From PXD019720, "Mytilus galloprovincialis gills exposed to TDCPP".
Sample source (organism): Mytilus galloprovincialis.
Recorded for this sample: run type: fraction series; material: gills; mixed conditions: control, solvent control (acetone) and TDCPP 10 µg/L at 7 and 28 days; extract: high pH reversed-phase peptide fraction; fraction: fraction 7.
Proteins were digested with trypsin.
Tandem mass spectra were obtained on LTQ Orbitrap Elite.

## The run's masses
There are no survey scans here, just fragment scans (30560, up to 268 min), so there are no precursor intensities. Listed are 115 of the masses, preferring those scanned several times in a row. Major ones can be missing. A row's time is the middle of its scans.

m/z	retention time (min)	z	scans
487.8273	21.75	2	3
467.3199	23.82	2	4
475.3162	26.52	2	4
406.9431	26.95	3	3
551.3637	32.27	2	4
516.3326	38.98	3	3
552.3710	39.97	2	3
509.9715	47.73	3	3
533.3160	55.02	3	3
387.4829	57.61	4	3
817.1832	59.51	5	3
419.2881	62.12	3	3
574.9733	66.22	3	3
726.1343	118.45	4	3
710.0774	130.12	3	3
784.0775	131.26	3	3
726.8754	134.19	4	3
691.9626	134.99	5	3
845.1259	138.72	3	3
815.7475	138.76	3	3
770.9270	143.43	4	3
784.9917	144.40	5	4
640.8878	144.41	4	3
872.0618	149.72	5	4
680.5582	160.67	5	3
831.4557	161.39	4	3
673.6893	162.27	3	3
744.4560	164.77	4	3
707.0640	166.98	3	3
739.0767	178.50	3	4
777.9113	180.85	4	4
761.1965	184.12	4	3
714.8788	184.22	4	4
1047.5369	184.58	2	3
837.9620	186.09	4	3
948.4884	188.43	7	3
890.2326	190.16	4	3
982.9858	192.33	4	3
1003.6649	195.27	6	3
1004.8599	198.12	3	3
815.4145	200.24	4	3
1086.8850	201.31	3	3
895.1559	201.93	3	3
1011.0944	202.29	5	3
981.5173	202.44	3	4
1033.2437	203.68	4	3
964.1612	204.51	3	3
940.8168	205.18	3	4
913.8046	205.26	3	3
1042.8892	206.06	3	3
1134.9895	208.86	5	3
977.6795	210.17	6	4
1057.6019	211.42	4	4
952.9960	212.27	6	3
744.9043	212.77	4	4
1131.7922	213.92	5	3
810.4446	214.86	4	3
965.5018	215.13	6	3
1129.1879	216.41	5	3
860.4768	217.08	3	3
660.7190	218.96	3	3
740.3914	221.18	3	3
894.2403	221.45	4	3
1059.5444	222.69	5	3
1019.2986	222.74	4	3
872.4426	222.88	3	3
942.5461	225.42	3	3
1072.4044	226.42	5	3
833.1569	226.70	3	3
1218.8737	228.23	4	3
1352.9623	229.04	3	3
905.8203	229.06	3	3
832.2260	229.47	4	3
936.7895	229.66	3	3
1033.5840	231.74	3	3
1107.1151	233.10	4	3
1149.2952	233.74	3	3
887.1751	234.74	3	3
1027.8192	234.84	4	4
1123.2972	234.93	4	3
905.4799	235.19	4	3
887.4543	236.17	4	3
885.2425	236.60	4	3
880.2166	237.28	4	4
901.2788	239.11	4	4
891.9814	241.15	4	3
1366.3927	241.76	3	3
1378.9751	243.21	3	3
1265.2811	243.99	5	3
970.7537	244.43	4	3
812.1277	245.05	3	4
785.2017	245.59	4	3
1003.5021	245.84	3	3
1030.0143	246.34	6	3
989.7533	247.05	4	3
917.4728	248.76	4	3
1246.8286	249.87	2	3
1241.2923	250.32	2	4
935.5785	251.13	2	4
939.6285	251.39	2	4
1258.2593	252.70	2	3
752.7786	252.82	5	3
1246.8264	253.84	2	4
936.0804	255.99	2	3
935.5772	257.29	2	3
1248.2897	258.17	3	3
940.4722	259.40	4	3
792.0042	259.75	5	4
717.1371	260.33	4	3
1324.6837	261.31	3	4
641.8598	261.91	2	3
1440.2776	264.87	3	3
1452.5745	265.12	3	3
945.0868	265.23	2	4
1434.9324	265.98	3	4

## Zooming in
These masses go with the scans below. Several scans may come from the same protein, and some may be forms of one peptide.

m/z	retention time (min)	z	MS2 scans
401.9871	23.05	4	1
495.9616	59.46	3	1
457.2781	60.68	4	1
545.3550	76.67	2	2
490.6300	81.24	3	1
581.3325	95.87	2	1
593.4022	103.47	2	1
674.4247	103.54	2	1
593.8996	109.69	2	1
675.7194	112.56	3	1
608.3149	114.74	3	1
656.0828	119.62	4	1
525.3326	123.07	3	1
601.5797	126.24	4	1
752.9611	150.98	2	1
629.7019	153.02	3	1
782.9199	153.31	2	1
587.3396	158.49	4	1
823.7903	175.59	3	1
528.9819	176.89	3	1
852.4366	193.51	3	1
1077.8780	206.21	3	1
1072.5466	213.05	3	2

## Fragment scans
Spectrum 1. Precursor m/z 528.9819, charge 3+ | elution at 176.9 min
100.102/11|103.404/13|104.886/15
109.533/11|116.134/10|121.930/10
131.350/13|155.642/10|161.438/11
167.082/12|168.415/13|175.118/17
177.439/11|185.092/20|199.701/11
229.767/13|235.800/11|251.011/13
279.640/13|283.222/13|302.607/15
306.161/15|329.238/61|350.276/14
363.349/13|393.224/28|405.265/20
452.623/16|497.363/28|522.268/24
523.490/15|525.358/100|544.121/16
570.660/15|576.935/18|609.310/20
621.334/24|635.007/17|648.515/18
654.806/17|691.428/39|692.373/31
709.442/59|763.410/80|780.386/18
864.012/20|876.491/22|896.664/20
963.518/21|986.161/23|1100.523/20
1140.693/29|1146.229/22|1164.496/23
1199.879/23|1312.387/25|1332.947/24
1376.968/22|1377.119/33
Assignments: y1 +R (175.12), y3 +AF (393.22), y4 +E (522.27), y5 +V (621.33), y6 +A (692.37), y7 +A (763.41), y8 +L (876.49), y9 +S (963.52), b1 +[TMT6plex]-V (329.24), b3 +PV (525.36), b5 +PS (709.44), b5-18 (691.43), a3 (497.36), internal PS-18 (167.08), internal PS (185.09)
Matches:
1) [TMT6plex]-VPVPSLAAVEAFR (99%)

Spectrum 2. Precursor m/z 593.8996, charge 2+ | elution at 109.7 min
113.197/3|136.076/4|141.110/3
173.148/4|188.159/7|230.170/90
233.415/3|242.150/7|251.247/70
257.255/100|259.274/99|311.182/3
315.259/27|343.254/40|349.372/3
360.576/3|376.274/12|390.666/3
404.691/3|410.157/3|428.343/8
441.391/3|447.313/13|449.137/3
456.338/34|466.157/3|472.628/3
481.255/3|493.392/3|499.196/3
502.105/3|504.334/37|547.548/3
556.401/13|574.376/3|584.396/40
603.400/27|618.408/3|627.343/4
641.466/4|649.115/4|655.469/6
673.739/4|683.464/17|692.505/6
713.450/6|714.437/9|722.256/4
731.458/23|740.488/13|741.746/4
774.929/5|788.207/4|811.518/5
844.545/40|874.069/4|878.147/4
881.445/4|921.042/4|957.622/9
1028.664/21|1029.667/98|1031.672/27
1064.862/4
Assignments: y1 +K[TMT6plex] (376.27), y2 +A (447.31), y3 +G (504.33), y4 +V (603.40), y5 +Q (731.46), y6 +L (844.55), b1 +[TMT6plex]-L (343.25), b2 +L (456.34), b3 +Q (584.40), b4 +V (683.46), b5 +G (740.49), b6 +A (811.52), y5-17 (714.44), a1 (315.26), a2 (428.34), a3 (556.40), a4 (655.47), cleaved tag (230.17)
Matches:
1) [TMT6plex]-LLQVGAK[TMT6plex] (99%)

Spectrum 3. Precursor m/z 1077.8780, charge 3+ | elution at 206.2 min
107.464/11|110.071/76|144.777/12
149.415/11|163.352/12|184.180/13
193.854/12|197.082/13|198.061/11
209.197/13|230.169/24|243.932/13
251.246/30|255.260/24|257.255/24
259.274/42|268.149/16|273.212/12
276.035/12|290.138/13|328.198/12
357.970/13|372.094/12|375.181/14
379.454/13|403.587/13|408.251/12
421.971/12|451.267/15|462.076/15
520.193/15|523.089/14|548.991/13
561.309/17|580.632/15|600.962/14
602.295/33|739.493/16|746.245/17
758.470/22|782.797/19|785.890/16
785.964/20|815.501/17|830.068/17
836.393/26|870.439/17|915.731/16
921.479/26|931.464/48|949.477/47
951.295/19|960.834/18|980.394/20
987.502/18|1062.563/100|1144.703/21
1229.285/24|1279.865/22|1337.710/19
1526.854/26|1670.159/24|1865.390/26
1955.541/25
Assignments: b4 (602.30), b6 +FS (836.39), b7 +L (949.48), b8 +I (1062.56), b7-18 (931.46), a1 (273.21), internal SLIH (451.27), Imm-H (110.07), cleaved tag (230.17)
Matches:
1) [TMT6plex]-ADADFSLIHYAGQVDYSAQQWLM[Oxidation]K[TMT6plex] (60%)
2) something unlisted (40%)

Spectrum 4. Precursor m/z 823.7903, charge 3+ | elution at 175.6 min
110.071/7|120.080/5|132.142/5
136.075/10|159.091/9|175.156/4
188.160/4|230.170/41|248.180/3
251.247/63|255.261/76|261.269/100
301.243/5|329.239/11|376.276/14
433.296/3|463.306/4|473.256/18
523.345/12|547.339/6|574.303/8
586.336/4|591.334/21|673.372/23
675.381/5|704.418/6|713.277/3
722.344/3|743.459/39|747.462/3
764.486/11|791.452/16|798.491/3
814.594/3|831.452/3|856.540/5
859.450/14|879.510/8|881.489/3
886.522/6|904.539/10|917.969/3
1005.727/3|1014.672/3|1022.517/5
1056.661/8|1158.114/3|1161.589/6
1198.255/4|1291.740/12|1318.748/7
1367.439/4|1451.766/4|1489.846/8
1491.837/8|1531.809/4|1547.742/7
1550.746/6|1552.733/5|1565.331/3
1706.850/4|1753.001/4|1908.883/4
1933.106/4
Assignments: y1 +K[TMT6plex] (376.28), y2 +F (523.35), y4 +QL (764.49), y5 +D (879.51), y9 (1291.74), b3 +[TMT6plex]-GAD (473.26), b4 +T (574.30), b5 +V (673.37), b6 +W (859.45), b7 +Y (1022.52), y4-17 (747.46), b8-17 (1161.59), a6 (831.45), Imm-F (120.08), Imm-Y (136.08), Imm-W (159.09), cleaved tag (230.17)
Matches:
1) [TMT6plex]-GADTVWYRPTTLDQLFK[TMT6plex] (99%)

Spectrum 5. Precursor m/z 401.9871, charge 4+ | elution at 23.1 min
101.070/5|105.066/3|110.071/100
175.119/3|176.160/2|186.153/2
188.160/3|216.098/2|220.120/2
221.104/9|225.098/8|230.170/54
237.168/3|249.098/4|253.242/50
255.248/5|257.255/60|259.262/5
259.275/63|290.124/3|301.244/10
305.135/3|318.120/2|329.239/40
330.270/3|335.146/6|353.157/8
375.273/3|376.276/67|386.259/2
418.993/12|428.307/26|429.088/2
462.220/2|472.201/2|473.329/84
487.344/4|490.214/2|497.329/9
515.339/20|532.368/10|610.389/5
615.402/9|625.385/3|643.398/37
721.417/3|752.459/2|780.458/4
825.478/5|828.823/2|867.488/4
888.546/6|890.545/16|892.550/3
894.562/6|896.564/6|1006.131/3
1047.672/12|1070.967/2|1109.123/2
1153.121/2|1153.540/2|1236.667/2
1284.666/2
Assignments: y1 +K[TMT6plex] (376.28), y2 +P (473.33), y2^2 (237.17), y3 +H (610.39), y5 +SQ (825.48), b1 +[TMT6plex]-V (329.24), b2 +V (428.31), b3 +S (515.34), b4 +Q (643.40), b5 +H (780.46), b6 +S (867.49), y4-17 (721.42), b3-18 (497.33), b4-18 (625.39), a1 (301.24), a3 (487.34), a4 (615.40), a5 (752.46), internal SQ (216.10), internal HS (225.10), internal SQH-18 (335.15), internal SQH (353.16), internal HSQH (490.21), Imm-Q (101.07), Imm-H (110.07), cleaved tag (230.17)
Matches:
1) [TMT6plex]-VVSQHSQHPK[TMT6plex] (99%)

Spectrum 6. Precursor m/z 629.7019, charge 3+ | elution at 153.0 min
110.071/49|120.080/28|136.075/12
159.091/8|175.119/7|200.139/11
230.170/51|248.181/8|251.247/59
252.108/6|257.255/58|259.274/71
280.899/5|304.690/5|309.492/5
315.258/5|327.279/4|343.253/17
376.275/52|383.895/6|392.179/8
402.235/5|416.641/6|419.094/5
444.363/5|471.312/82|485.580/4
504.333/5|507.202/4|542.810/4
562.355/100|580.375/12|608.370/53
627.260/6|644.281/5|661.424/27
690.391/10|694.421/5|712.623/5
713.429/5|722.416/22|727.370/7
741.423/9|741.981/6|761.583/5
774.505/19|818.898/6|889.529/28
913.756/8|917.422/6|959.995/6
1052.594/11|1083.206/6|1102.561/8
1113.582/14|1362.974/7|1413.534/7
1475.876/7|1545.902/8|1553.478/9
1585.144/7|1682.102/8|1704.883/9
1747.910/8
Assignments: y1 +K[TMT6plex] (376.28), y2 +W (562.36), y3 +V (661.42), y4 +L (774.51), y5 +D (889.53), y6 +Y (1052.59), b1 +[TMT6plex]-I (343.25), b2 +Q (471.31), b3 +H (608.37), b3^2 (304.69), b4 +N (722.42), b7 +LYD (1113.58), a1 (315.26), a3 (580.38), a4 (694.42), internal HN (252.11), internal LYD (392.18), Imm-H (110.07), Imm-Y (136.08), Imm-W (159.09), cleaved tag (230.17)
Matches:
1) [TMT6plex]-IQHNLYDLVWK[TMT6plex] (99%)

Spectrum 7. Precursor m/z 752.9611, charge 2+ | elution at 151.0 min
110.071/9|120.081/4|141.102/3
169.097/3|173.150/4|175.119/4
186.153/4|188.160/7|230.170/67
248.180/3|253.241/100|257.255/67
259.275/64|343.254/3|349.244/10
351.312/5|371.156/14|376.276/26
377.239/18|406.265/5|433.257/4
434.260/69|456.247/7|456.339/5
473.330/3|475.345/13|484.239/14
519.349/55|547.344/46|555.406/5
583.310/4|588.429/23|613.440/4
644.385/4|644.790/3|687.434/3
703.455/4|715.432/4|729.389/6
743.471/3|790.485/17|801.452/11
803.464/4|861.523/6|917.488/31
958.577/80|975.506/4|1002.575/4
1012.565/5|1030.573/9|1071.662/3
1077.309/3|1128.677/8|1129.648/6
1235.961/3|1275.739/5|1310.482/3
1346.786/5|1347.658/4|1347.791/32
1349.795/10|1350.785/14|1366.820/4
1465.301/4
Assignments: y1 +K[TMT6plex] (376.28), y2 +V (475.35), y3 +L (588.43), y4 +D (703.46), y5 +S (790.49), y6 +A (861.52), y7 +P (958.58), y8 +I (1071.66), y9 +G (1128.68), b1 +[TMT6plex]-F (377.24), b2 +G (434.26), b3 +I (547.34), b5 +PA (715.43), b7 +SD (917.49), b8 +L (1030.57), b9 +V (1129.65), b8-18 (1012.57), a1 (349.24), a2 (406.27), a3 (519.35), a5 (687.43), a8 (1002.58), internal PA-28 (141.10), internal PA (169.10), internal PASD (371.16), internal PASDL (484.24), internal PASDLV (583.31), Imm-F (120.08), cleaved tag (230.17)
Matches:
1) [TMT6plex]-FGIPASDLVK[TMT6plex] (99%)

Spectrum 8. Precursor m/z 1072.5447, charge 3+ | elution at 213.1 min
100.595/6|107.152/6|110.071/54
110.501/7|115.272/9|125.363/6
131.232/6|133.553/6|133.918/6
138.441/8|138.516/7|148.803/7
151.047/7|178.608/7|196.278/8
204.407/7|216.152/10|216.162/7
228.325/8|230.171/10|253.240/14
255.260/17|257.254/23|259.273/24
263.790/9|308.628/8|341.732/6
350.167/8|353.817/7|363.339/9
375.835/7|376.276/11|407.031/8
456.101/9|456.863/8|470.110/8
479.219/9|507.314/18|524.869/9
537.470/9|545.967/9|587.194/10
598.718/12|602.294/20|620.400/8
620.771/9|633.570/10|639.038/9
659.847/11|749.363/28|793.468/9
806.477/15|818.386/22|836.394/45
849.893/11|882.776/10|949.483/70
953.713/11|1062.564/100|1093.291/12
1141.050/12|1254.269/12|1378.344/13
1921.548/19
Assignments: y1 +K[TMT6plex] (376.28), y2 +M (507.31), y3 +L (620.40), y4 +W (806.48), b4 (602.29), b5 +F (749.36), b6 +S (836.39), b7 +L (949.48), b8 +I (1062.56), b6-18 (818.39), Imm-H (110.07), cleaved tag (230.17)
Matches:
1) [TMT6plex]-ADADFSLIHYAGQVDYSAQQWLMK[TMT6plex] (90%)

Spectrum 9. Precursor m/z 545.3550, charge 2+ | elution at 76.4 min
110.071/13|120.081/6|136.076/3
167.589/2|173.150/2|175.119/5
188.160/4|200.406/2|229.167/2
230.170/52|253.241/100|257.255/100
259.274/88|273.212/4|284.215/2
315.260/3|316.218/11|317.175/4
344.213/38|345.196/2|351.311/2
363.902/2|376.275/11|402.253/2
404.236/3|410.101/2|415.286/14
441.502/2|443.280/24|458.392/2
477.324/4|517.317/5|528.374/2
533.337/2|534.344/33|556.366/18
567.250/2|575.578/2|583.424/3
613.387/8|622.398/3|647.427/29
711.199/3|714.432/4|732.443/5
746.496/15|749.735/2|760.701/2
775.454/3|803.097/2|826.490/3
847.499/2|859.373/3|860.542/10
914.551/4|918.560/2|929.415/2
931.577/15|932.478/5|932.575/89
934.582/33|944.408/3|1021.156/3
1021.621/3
Assignments: none made
Matches: none found

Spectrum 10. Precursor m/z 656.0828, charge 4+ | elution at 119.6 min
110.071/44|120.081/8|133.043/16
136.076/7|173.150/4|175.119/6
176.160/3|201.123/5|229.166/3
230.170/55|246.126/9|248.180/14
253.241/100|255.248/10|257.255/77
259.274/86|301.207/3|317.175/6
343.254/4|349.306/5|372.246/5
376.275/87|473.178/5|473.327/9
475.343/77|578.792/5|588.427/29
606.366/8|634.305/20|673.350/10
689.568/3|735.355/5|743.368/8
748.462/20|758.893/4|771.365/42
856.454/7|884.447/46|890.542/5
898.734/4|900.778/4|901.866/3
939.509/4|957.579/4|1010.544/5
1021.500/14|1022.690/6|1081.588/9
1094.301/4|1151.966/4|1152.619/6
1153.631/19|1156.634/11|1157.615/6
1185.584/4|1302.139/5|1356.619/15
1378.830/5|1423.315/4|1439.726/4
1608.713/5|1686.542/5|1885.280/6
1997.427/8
Assignments: y1 +K[TMT6plex] (376.28), y2 +V (475.34), y3 +L (588.43), y4 +C[Carbamidomethyl] (748.46), y8 (1152.62), b4 (634.31), b5 +H (771.37), b6 +L (884.45), b7 +H (1021.50), b10 +YGD (1356.62), b11^2 +L (735.36), a5 (743.37), a6 (856.45), internal HYGD (473.18), Imm-H (110.07), Imm-C(cam) (133.04), Imm-Y (136.08), cleaved tag (230.17)
Matches:
1) [TMT6plex]-EGSMHLHYGDLTDSTC[Carbamidomethyl]LVK[TMT6plex] (99%)

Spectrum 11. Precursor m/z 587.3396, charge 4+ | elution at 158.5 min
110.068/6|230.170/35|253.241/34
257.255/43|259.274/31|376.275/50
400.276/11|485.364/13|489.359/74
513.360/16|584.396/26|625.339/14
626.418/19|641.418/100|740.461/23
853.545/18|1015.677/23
Assignments: y1 +K[TMT6plex] (376.28), y2 +L (489.36), y3 +H (626.42), y4 +N (740.46), y5 +L (853.55), b2 +[TMT6plex]-LG (400.28), b3 +I (513.36), b4 +A (584.40), b5 +G (641.42), b10^2 (625.34), a3 (485.36), cleaved tag (230.17)
Matches:
1) [TMT6plex]-LGIAGHENIDMILNHLK[TMT6plex] (99%)

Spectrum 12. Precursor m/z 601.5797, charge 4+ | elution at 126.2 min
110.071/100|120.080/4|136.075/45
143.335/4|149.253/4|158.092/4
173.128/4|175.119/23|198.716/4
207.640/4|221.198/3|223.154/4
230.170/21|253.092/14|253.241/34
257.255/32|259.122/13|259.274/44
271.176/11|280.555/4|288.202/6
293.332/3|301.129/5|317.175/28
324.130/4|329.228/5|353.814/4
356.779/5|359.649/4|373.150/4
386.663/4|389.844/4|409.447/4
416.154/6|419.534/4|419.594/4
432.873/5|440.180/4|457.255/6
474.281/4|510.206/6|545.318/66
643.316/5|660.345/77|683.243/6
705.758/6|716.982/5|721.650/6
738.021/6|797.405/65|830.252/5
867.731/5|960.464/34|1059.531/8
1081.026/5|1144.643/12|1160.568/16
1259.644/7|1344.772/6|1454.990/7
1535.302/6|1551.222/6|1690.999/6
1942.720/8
Assignments: y1 +R (175.12), y2 +I (288.20), y3 +W (474.28), y4 +A (545.32), y5 +D (660.35), y6 +H (797.41), y7 +Y (960.46), y8 +V (1059.53), y9 +T (1160.57), y10 +V (1259.64), b5 (1144.64), b7 +VT (1344.77), y1-17 (158.09), y2-17 (271.18), y3-17 (457.26), y5-17 (643.32), internal HD (253.09), internal NW (301.13), internal HDA (324.13), internal DAW (373.15), internal YHD (416.15), internal HDAW (510.21), Imm-H (110.07), Imm-Y (136.08), cleaved tag (230.17)
Matches:
1) [TMT6plex]-K[TMT6plex]QNWEVTVYHDAWIR (99%)

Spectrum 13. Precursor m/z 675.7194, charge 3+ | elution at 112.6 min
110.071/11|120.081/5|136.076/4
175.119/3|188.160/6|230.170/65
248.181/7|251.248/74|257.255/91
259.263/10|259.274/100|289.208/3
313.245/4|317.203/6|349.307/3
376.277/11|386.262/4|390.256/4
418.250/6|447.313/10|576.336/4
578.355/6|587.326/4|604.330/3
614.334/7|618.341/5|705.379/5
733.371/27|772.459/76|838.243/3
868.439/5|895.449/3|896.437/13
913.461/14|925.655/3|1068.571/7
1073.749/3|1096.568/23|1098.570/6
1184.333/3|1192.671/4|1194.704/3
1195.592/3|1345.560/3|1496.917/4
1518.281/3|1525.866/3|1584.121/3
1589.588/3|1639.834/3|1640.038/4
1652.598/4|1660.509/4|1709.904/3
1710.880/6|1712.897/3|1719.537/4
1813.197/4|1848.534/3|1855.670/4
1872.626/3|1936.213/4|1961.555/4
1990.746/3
Assignments: y1 +K[TMT6plex] (376.28), y2 +A (447.31), y3 +M (578.36), y5 +PP (772.46), b1 +[TMT6plex]-S (317.20), b2 +T (418.25), b3 +W (604.33), b4 +E (733.37), b5 +Y (896.44), b6-18^2 (618.34), a1 (289.21), a2 (390.26), a3 (576.34), a4 (705.38), a5 (868.44), Imm-Y (136.08), cleaved tag (230.17)
Matches:
1) [TMT6plex]-STWEYK[TMT6plex]PPMAK[TMT6plex] (99%)

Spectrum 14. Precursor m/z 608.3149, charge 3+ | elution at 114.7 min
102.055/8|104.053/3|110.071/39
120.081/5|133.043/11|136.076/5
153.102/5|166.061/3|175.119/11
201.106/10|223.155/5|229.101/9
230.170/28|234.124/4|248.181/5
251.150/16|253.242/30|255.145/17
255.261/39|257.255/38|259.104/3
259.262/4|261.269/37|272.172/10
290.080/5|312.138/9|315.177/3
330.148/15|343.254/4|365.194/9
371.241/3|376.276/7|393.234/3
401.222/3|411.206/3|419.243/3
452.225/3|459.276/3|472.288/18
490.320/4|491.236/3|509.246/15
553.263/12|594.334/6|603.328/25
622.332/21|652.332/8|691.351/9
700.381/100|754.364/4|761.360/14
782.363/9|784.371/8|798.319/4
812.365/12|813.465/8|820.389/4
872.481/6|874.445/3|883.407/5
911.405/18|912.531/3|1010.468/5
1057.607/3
Assignments: y1 +R (175.12), y2 +P (272.17), y3 +V (371.24), y4 +T (472.29), y5 +M (603.33), y6 +P (700.38), y7 +I (813.47), y8 +V (912.53), b2 +LH (251.15), b3 +N (365.19), b4 +S (452.23), b5 +G (509.25), b6 +L (622.33), b7 +C[Carbamidomethyl] (782.36), b8 +E (911.41), b9 +V (1010.47), y2-17 (255.15), b5-18 (491.24), a2 (223.16), a6 (594.33), a7 (754.36), a8 (883.41), internal PM-28 (201.11), internal PM (229.10), internal NSG (259.10), internal C[Carbamidomethyl]E (290.08), internal PMT-18 (312.14), internal PMT (330.15), Imm-E (102.06), Imm-M (104.05), Imm-H (110.07), Imm-C(cam) (133.04)
Matches:
1) LHNSGLC[Carbamidomethyl]EVIPMTVPR (99%)

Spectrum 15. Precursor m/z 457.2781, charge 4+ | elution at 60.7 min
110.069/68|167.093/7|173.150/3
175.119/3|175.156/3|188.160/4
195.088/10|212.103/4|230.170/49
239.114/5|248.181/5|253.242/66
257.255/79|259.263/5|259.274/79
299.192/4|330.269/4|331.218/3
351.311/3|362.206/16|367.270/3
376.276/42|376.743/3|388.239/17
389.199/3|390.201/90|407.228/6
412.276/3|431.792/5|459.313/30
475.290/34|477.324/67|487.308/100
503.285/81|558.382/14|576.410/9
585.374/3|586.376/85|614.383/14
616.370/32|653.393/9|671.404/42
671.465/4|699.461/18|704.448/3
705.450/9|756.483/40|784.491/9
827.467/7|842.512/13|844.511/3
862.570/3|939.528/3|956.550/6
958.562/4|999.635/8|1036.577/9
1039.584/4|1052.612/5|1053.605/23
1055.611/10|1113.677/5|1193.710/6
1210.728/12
Assignments: y1 +K[TMT6plex] (376.28), y2^2 +K[TMT6plex] (367.27), y3 +E (862.57), y3^2 (431.79), y4 +H (999.64), y5 +N (1113.68), y6 +P (1210.73), b1 +[TMT6plex]-C[Carbamidomethyl] (390.20), b2 +I (503.29), b3 +I (616.37), b5 +PN (827.47), y6-17 (1193.71), a1 (362.21), a2 (475.29), Imm-H (110.07), cleaved tag (230.17)
Matches:
1) [TMT6plex]-C[Carbamidomethyl]IIPNHEK[TMT6plex]K[TMT6plex] (99%)

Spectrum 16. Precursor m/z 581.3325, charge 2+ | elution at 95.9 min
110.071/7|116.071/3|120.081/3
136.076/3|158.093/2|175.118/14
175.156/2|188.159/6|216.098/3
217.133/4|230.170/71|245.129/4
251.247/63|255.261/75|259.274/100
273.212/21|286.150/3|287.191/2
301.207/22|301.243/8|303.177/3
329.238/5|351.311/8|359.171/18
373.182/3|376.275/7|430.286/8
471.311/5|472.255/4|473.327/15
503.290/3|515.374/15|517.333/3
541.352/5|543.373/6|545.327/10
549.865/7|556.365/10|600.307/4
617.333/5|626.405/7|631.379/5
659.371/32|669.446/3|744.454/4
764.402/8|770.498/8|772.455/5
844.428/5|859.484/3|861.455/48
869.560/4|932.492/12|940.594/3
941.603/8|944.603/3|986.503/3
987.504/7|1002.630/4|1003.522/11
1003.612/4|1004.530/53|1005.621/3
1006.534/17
Assignments: y1 +R (175.12), y2 +Q (303.18), y4 +LS (503.29), y5 +N (617.33), y6 +F (764.40), y7 +P (861.46), b1 +[TMT6plex]-A (301.21), b3 +PF (545.33), b4 +N (659.37), b5 +L (772.46), b6 +S (859.48), y1-17 (158.09), y2-17 (286.15), y3-17 (373.18), y5-17 (600.31), y7-17 (844.43), a1 (273.21), a3 (517.33), a4 (631.38), a5 (744.45), internal PFN (359.17), internal PFNL (472.26), Imm-F (120.08), cleaved tag (230.17)
Matches:
1) [TMT6plex]-APFNLSQR (99%)

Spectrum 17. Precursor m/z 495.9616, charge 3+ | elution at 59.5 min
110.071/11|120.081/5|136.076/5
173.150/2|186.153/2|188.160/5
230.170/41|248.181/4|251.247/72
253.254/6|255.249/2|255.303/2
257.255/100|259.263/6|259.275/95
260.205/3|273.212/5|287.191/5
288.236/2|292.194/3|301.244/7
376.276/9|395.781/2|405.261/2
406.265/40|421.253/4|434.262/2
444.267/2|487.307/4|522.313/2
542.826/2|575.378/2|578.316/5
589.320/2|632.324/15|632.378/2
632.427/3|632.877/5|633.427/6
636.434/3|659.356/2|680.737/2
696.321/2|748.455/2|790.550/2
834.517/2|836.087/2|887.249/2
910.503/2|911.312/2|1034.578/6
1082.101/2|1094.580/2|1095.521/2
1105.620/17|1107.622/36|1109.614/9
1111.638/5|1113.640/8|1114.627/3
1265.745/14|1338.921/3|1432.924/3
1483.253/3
Assignments: y1 +K[TMT6plex] (376.28), y3 +GK[TMT6plex] (790.55), y3^2 (395.78), b1 +[TMT6plex]-G (287.19), b2 +F (434.26), b4 +M[Oxidation]D (696.32), b4-64 (632.32), a2 (406.27), Imm-F (120.08), cleaved tag (230.17)
Matches:
1) [TMT6plex]-GFM[Oxidation]DGK[TMT6plex]K[TMT6plex] (90%)

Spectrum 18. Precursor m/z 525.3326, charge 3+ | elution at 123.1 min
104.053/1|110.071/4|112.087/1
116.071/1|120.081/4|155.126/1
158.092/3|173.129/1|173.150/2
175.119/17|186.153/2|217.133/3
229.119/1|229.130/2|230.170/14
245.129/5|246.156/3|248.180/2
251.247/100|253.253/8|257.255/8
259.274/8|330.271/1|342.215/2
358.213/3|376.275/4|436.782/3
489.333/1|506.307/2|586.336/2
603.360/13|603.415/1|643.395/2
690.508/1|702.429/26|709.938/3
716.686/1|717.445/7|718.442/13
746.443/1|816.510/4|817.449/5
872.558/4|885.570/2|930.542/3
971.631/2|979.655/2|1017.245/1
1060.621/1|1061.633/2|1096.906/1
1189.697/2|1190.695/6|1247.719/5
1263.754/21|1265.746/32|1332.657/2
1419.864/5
Assignments: none made
Matches: not identified

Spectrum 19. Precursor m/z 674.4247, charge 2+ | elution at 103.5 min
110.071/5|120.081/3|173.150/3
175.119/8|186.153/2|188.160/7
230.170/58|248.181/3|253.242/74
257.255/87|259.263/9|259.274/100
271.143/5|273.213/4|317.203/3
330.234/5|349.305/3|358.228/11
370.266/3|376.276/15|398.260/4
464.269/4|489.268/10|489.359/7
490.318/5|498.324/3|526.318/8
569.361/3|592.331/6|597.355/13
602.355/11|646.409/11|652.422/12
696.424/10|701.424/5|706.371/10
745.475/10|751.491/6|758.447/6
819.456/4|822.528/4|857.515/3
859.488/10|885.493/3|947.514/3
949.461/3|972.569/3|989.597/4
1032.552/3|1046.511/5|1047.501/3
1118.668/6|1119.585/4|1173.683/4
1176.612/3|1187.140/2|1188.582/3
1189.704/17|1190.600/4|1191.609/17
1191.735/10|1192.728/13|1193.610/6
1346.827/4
Assignments: y1 +K[TMT6plex] (376.28), y2 +L (489.36), y3 +Y (652.42), y4 +V (751.49), y5 +A (822.53), b2 +[TMT6plex]-PA (398.26), b3 +Q (526.32), b4 +A (597.36), b5 +V (696.42), b6 +Y (859.49), b7 +L (972.57), a2 (370.27), a3 (498.32), a4 (569.36), cleaved tag (230.17)
Matches:
1) [TMT6plex]-PAQAVYLK[TMT6plex] (90%)

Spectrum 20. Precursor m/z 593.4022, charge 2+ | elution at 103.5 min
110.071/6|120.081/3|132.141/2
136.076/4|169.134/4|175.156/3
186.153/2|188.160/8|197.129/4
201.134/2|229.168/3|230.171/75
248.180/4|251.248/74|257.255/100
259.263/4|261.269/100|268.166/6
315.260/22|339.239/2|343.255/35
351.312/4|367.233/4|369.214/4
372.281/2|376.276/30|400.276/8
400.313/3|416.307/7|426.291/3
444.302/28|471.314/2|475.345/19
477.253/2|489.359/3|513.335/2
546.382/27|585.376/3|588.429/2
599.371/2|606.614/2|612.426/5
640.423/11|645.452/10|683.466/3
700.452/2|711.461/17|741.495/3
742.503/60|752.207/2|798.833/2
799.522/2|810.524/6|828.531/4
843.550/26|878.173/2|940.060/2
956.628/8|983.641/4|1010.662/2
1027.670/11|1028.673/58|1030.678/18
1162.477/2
Assignments: y1 +K[TMT6plex] (376.28), y2 +V (475.35), y3 +A (546.38), y4 +V (645.45), y5 +P (742.50), y6 +T (843.55), b1 +[TMT6plex]-L (343.26), b2 +T (444.30), b4 +PV (640.42), b5 +A (711.46), b6 +V (810.52), b2-18 (426.29), a1 (315.26), a2 (416.31), a4 (612.43), a5 (683.47), internal PVA (268.17), internal PVAV (367.23), internal TPVA (369.21), cleaved tag (230.17)
Matches:
1) [TMT6plex]-LTPVAVK[TMT6plex] (99%)

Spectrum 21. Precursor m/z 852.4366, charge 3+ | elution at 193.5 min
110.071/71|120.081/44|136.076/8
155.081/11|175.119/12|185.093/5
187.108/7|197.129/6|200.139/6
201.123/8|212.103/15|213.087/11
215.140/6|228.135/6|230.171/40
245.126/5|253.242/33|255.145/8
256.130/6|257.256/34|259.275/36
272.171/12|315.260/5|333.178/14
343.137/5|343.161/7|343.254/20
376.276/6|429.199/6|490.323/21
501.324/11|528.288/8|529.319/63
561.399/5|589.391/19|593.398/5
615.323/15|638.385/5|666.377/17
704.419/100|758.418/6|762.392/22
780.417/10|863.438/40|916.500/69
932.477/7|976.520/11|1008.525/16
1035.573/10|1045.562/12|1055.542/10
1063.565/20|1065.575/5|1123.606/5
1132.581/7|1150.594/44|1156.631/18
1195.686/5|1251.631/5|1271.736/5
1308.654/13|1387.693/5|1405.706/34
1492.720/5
Assignments: y1 +R (175.12), y2 +P (272.17), y5 +GAQ (528.29), y6 +S (615.32), y7 +F (762.39), y8 +T (863.44), y9 +L (976.52), y12 +TSS (1251.63), y13 +G (1308.65), b1 +[TMT6plex]-L (343.25), b2 +F (490.32), b3 +V (589.39), b4 +D (704.42), b6 +PD (916.50), b7 +F (1063.57), b8 +S (1150.59), y2-17 (255.15), b7-18 (1045.56), b8-18 (1132.58), a1 (315.26), a3 (561.40), a7 (1035.57), internal PG (155.08), internal SP (185.09), internal LT-18 (197.13), internal SL (201.12), internal DP (213.09), internal LT (215.14), internal PGT (256.13), internal SPGT (343.16), Imm-F (120.08), cleaved tag (230.17)
Matches:
1) [TMT6plex]-LFVDPDFSPGTSSLTFSGAQPR (99%)

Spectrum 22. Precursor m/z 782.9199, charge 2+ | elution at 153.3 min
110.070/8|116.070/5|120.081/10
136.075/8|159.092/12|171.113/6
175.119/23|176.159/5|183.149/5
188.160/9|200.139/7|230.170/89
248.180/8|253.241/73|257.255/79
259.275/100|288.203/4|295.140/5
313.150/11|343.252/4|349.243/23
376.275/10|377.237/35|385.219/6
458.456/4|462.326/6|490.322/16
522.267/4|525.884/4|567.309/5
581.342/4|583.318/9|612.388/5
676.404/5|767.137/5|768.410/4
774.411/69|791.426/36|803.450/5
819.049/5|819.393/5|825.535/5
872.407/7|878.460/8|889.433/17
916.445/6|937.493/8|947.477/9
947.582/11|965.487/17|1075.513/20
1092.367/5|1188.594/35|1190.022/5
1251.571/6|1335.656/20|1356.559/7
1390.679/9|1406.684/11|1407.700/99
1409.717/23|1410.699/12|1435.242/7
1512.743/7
Assignments: y1 +R (175.12), y2 +I (288.20), y7 (774.41), y8 +D (889.43), y9 +W (1075.51), y10 +L (1188.59), b1 +[TMT6plex]-F (377.24), b2 +L (490.32), b3 +W (676.40), b4 +D (791.43), b5 +S (878.46), b6 +S (965.49), y3-17 (385.22), y5-17 (583.32), y8-17 (872.41), b6-18 (947.48), a1 (349.24), a2 (462.33), a6 (937.49), internal PTN-18 (295.14), internal PTN (313.15), Imm-F (120.08), Imm-W (159.09), cleaved tag (230.17)
Matches:
1) [TMT6plex]-FLWDSSPTNIR (99%)

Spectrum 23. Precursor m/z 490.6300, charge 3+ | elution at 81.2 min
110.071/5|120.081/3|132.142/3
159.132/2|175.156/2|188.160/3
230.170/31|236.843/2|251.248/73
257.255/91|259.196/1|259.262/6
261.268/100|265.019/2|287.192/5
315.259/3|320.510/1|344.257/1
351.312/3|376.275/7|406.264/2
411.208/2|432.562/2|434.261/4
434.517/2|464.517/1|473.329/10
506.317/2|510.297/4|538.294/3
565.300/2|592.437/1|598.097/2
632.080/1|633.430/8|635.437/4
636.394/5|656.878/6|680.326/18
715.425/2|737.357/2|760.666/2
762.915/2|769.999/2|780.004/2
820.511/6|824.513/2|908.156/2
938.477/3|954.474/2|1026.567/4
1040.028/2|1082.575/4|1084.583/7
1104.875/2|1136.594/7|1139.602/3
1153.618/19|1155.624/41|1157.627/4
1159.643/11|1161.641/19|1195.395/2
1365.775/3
Against scan 17, this peptide measures about 15.99 Da lighter. Shared peaks include that scan's b1, b2 and y1. Shifted by that mass: that scan's b4 to 680.33.
Assignments: y1 +K[TMT6plex] (376.28), b1 +[TMT6plex]-G (287.19), b2 +F (434.26), b3 +M (565.30), b4 +D (680.33), b5 +G (737.36), y5-17^2 (510.30), a1 (259.20), a2 (406.26), Imm-F (120.08), cleaved tag (230.17)
Matches:
1) [TMT6plex]-GFMDGK[TMT6plex]K[TMT6plex] (90%)

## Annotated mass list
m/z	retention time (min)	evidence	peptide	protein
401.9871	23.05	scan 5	[TMT6plex]-VVSQHSQHPK[TMT6plex]	Myosin heavy chain (A0A8B6EPW8)
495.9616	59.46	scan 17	[TMT6plex]-GFM[Oxidation]DGK[TMT6plex]K[TMT6plex]	Myosin heavy chain (A0A8B6EPW8)
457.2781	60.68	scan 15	[TMT6plex]-C[Carbamidomethyl]IIPNHEK[TMT6plex]K[TMT6plex]	Myosin heavy chain (A0A8B6EPW8)
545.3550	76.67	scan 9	unlabelled	-
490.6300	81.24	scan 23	[TMT6plex]-GFMDGK[TMT6plex]K[TMT6plex]	Myosin heavy chain (A0A8B6EPW8)
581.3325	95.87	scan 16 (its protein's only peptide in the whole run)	[TMT6plex]-APFNLSQR	Uncharacterized protein (A0A8B6F5J0) (rests on one peptide)
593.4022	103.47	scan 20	[TMT6plex]-LTPVAVK[TMT6plex]	Xanthine dehydrogenase/oxidase (A0A8B6E8Z4)
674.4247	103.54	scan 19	[TMT6plex]-PAQAVYLK[TMT6plex]	Coronin-1B/1C/6 (A0A8B6EMU2)
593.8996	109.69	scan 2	[TMT6plex]-LLQVGAK[TMT6plex]	Myosin heavy chain (A0A8B6EPW8)
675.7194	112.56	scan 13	[TMT6plex]-STWEYK[TMT6plex]PPMAK[TMT6plex]	Xanthine dehydrogenase/oxidase (A0A8B6E8Z4)
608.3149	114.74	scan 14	LHNSGLC[Carbamidomethyl]EVIPMTVPR	Coronin-1B/1C/6 (A0A8B6EMU2)
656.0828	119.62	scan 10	[TMT6plex]-EGSMHLHYGDLTDSTC[Carbamidomethyl]LVK[TMT6plex]	GDP-mannose 4,6 dehydratase (A0A8B6F978)
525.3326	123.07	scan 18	unlabelled	-
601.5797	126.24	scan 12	[TMT6plex]-K[TMT6plex]QNWEVTVYHDAWIR	Uncharacterized protein (A0A8B6FP06)
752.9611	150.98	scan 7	[TMT6plex]-FGIPASDLVK[TMT6plex]	Uncharacterized protein (A0A8B6CM42)
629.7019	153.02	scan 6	[TMT6plex]-IQHNLYDLVWK[TMT6plex]	Uncharacterized protein (A0A8B6FP06)
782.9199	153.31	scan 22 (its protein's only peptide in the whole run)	[TMT6plex]-FLWDSSPTNIR	Neurotransmitter-gated ion-channel ligand-binding domain-containing protein (A0A8B6G723) (rests on one peptide)
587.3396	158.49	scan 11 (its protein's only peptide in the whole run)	[TMT6plex]-LGIAGHENIDMILNHLK[TMT6plex]	Uncharacterized protein (A0A8B6BG88) (rests on one peptide)
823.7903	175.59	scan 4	[TMT6plex]-GADTVWYRPTTLDQLFK[TMT6plex]	Xanthine dehydrogenase/oxidase (A0A8B6E8Z4)
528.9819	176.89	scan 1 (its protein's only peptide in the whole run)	[TMT6plex]-VPVPSLAAVEAFR	Maestro heat-like repeat-containing protein family member 1 (A0A8B6GHN6) (rests on one peptide)
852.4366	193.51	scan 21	[TMT6plex]-LFVDPDFSPGTSSLTFSGAQPR	Uncharacterized protein (A0A8B6FP06)
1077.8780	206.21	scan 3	[TMT6plex]-ADADFSLIHYAGQVDYSAQQWLM[Oxidation]K[TMT6plex] (uncertain)	Myosin heavy chain (A0A8B6EPW8), if the peptide is right
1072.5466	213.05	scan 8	[TMT6plex]-ADADFSLIHYAGQVDYSAQQWLMK[TMT6plex]	Myosin heavy chain (A0A8B6EPW8)

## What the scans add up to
- Scans 2, 5, 8, 15, 17 and 23: 5 peptides of Myosin heavy chain (MGAL_10B062845, A0A8B6EPW8). These scans cover residues 83-92, 100-123, 203-211, 264-270 and 828-834 of its 1489 residues. Scan 3 may belong here too.
- Scans 4, 13 and 20: 3 peptides of Xanthine dehydrogenase/oxidase (MGAL_10B071806, A0A8B6E8Z4). These scans cover residues 261-277, 912-918 and 1229-1239 of its 1321 residues.
- Scans 6, 12 and 21: 3 peptides of Uncharacterized protein (MGAL_10B042154, A0A8B6FP06). These scans cover residues 26-47, 205-215 and 345-359 of its 617 residues.
- Scans 14 and 19: 2 peptides of Coronin-1B/1C/6 (MGAL_10B050757, A0A8B6EMU2). These scans cover residues 10-17 and 127-142 of its 303 residues.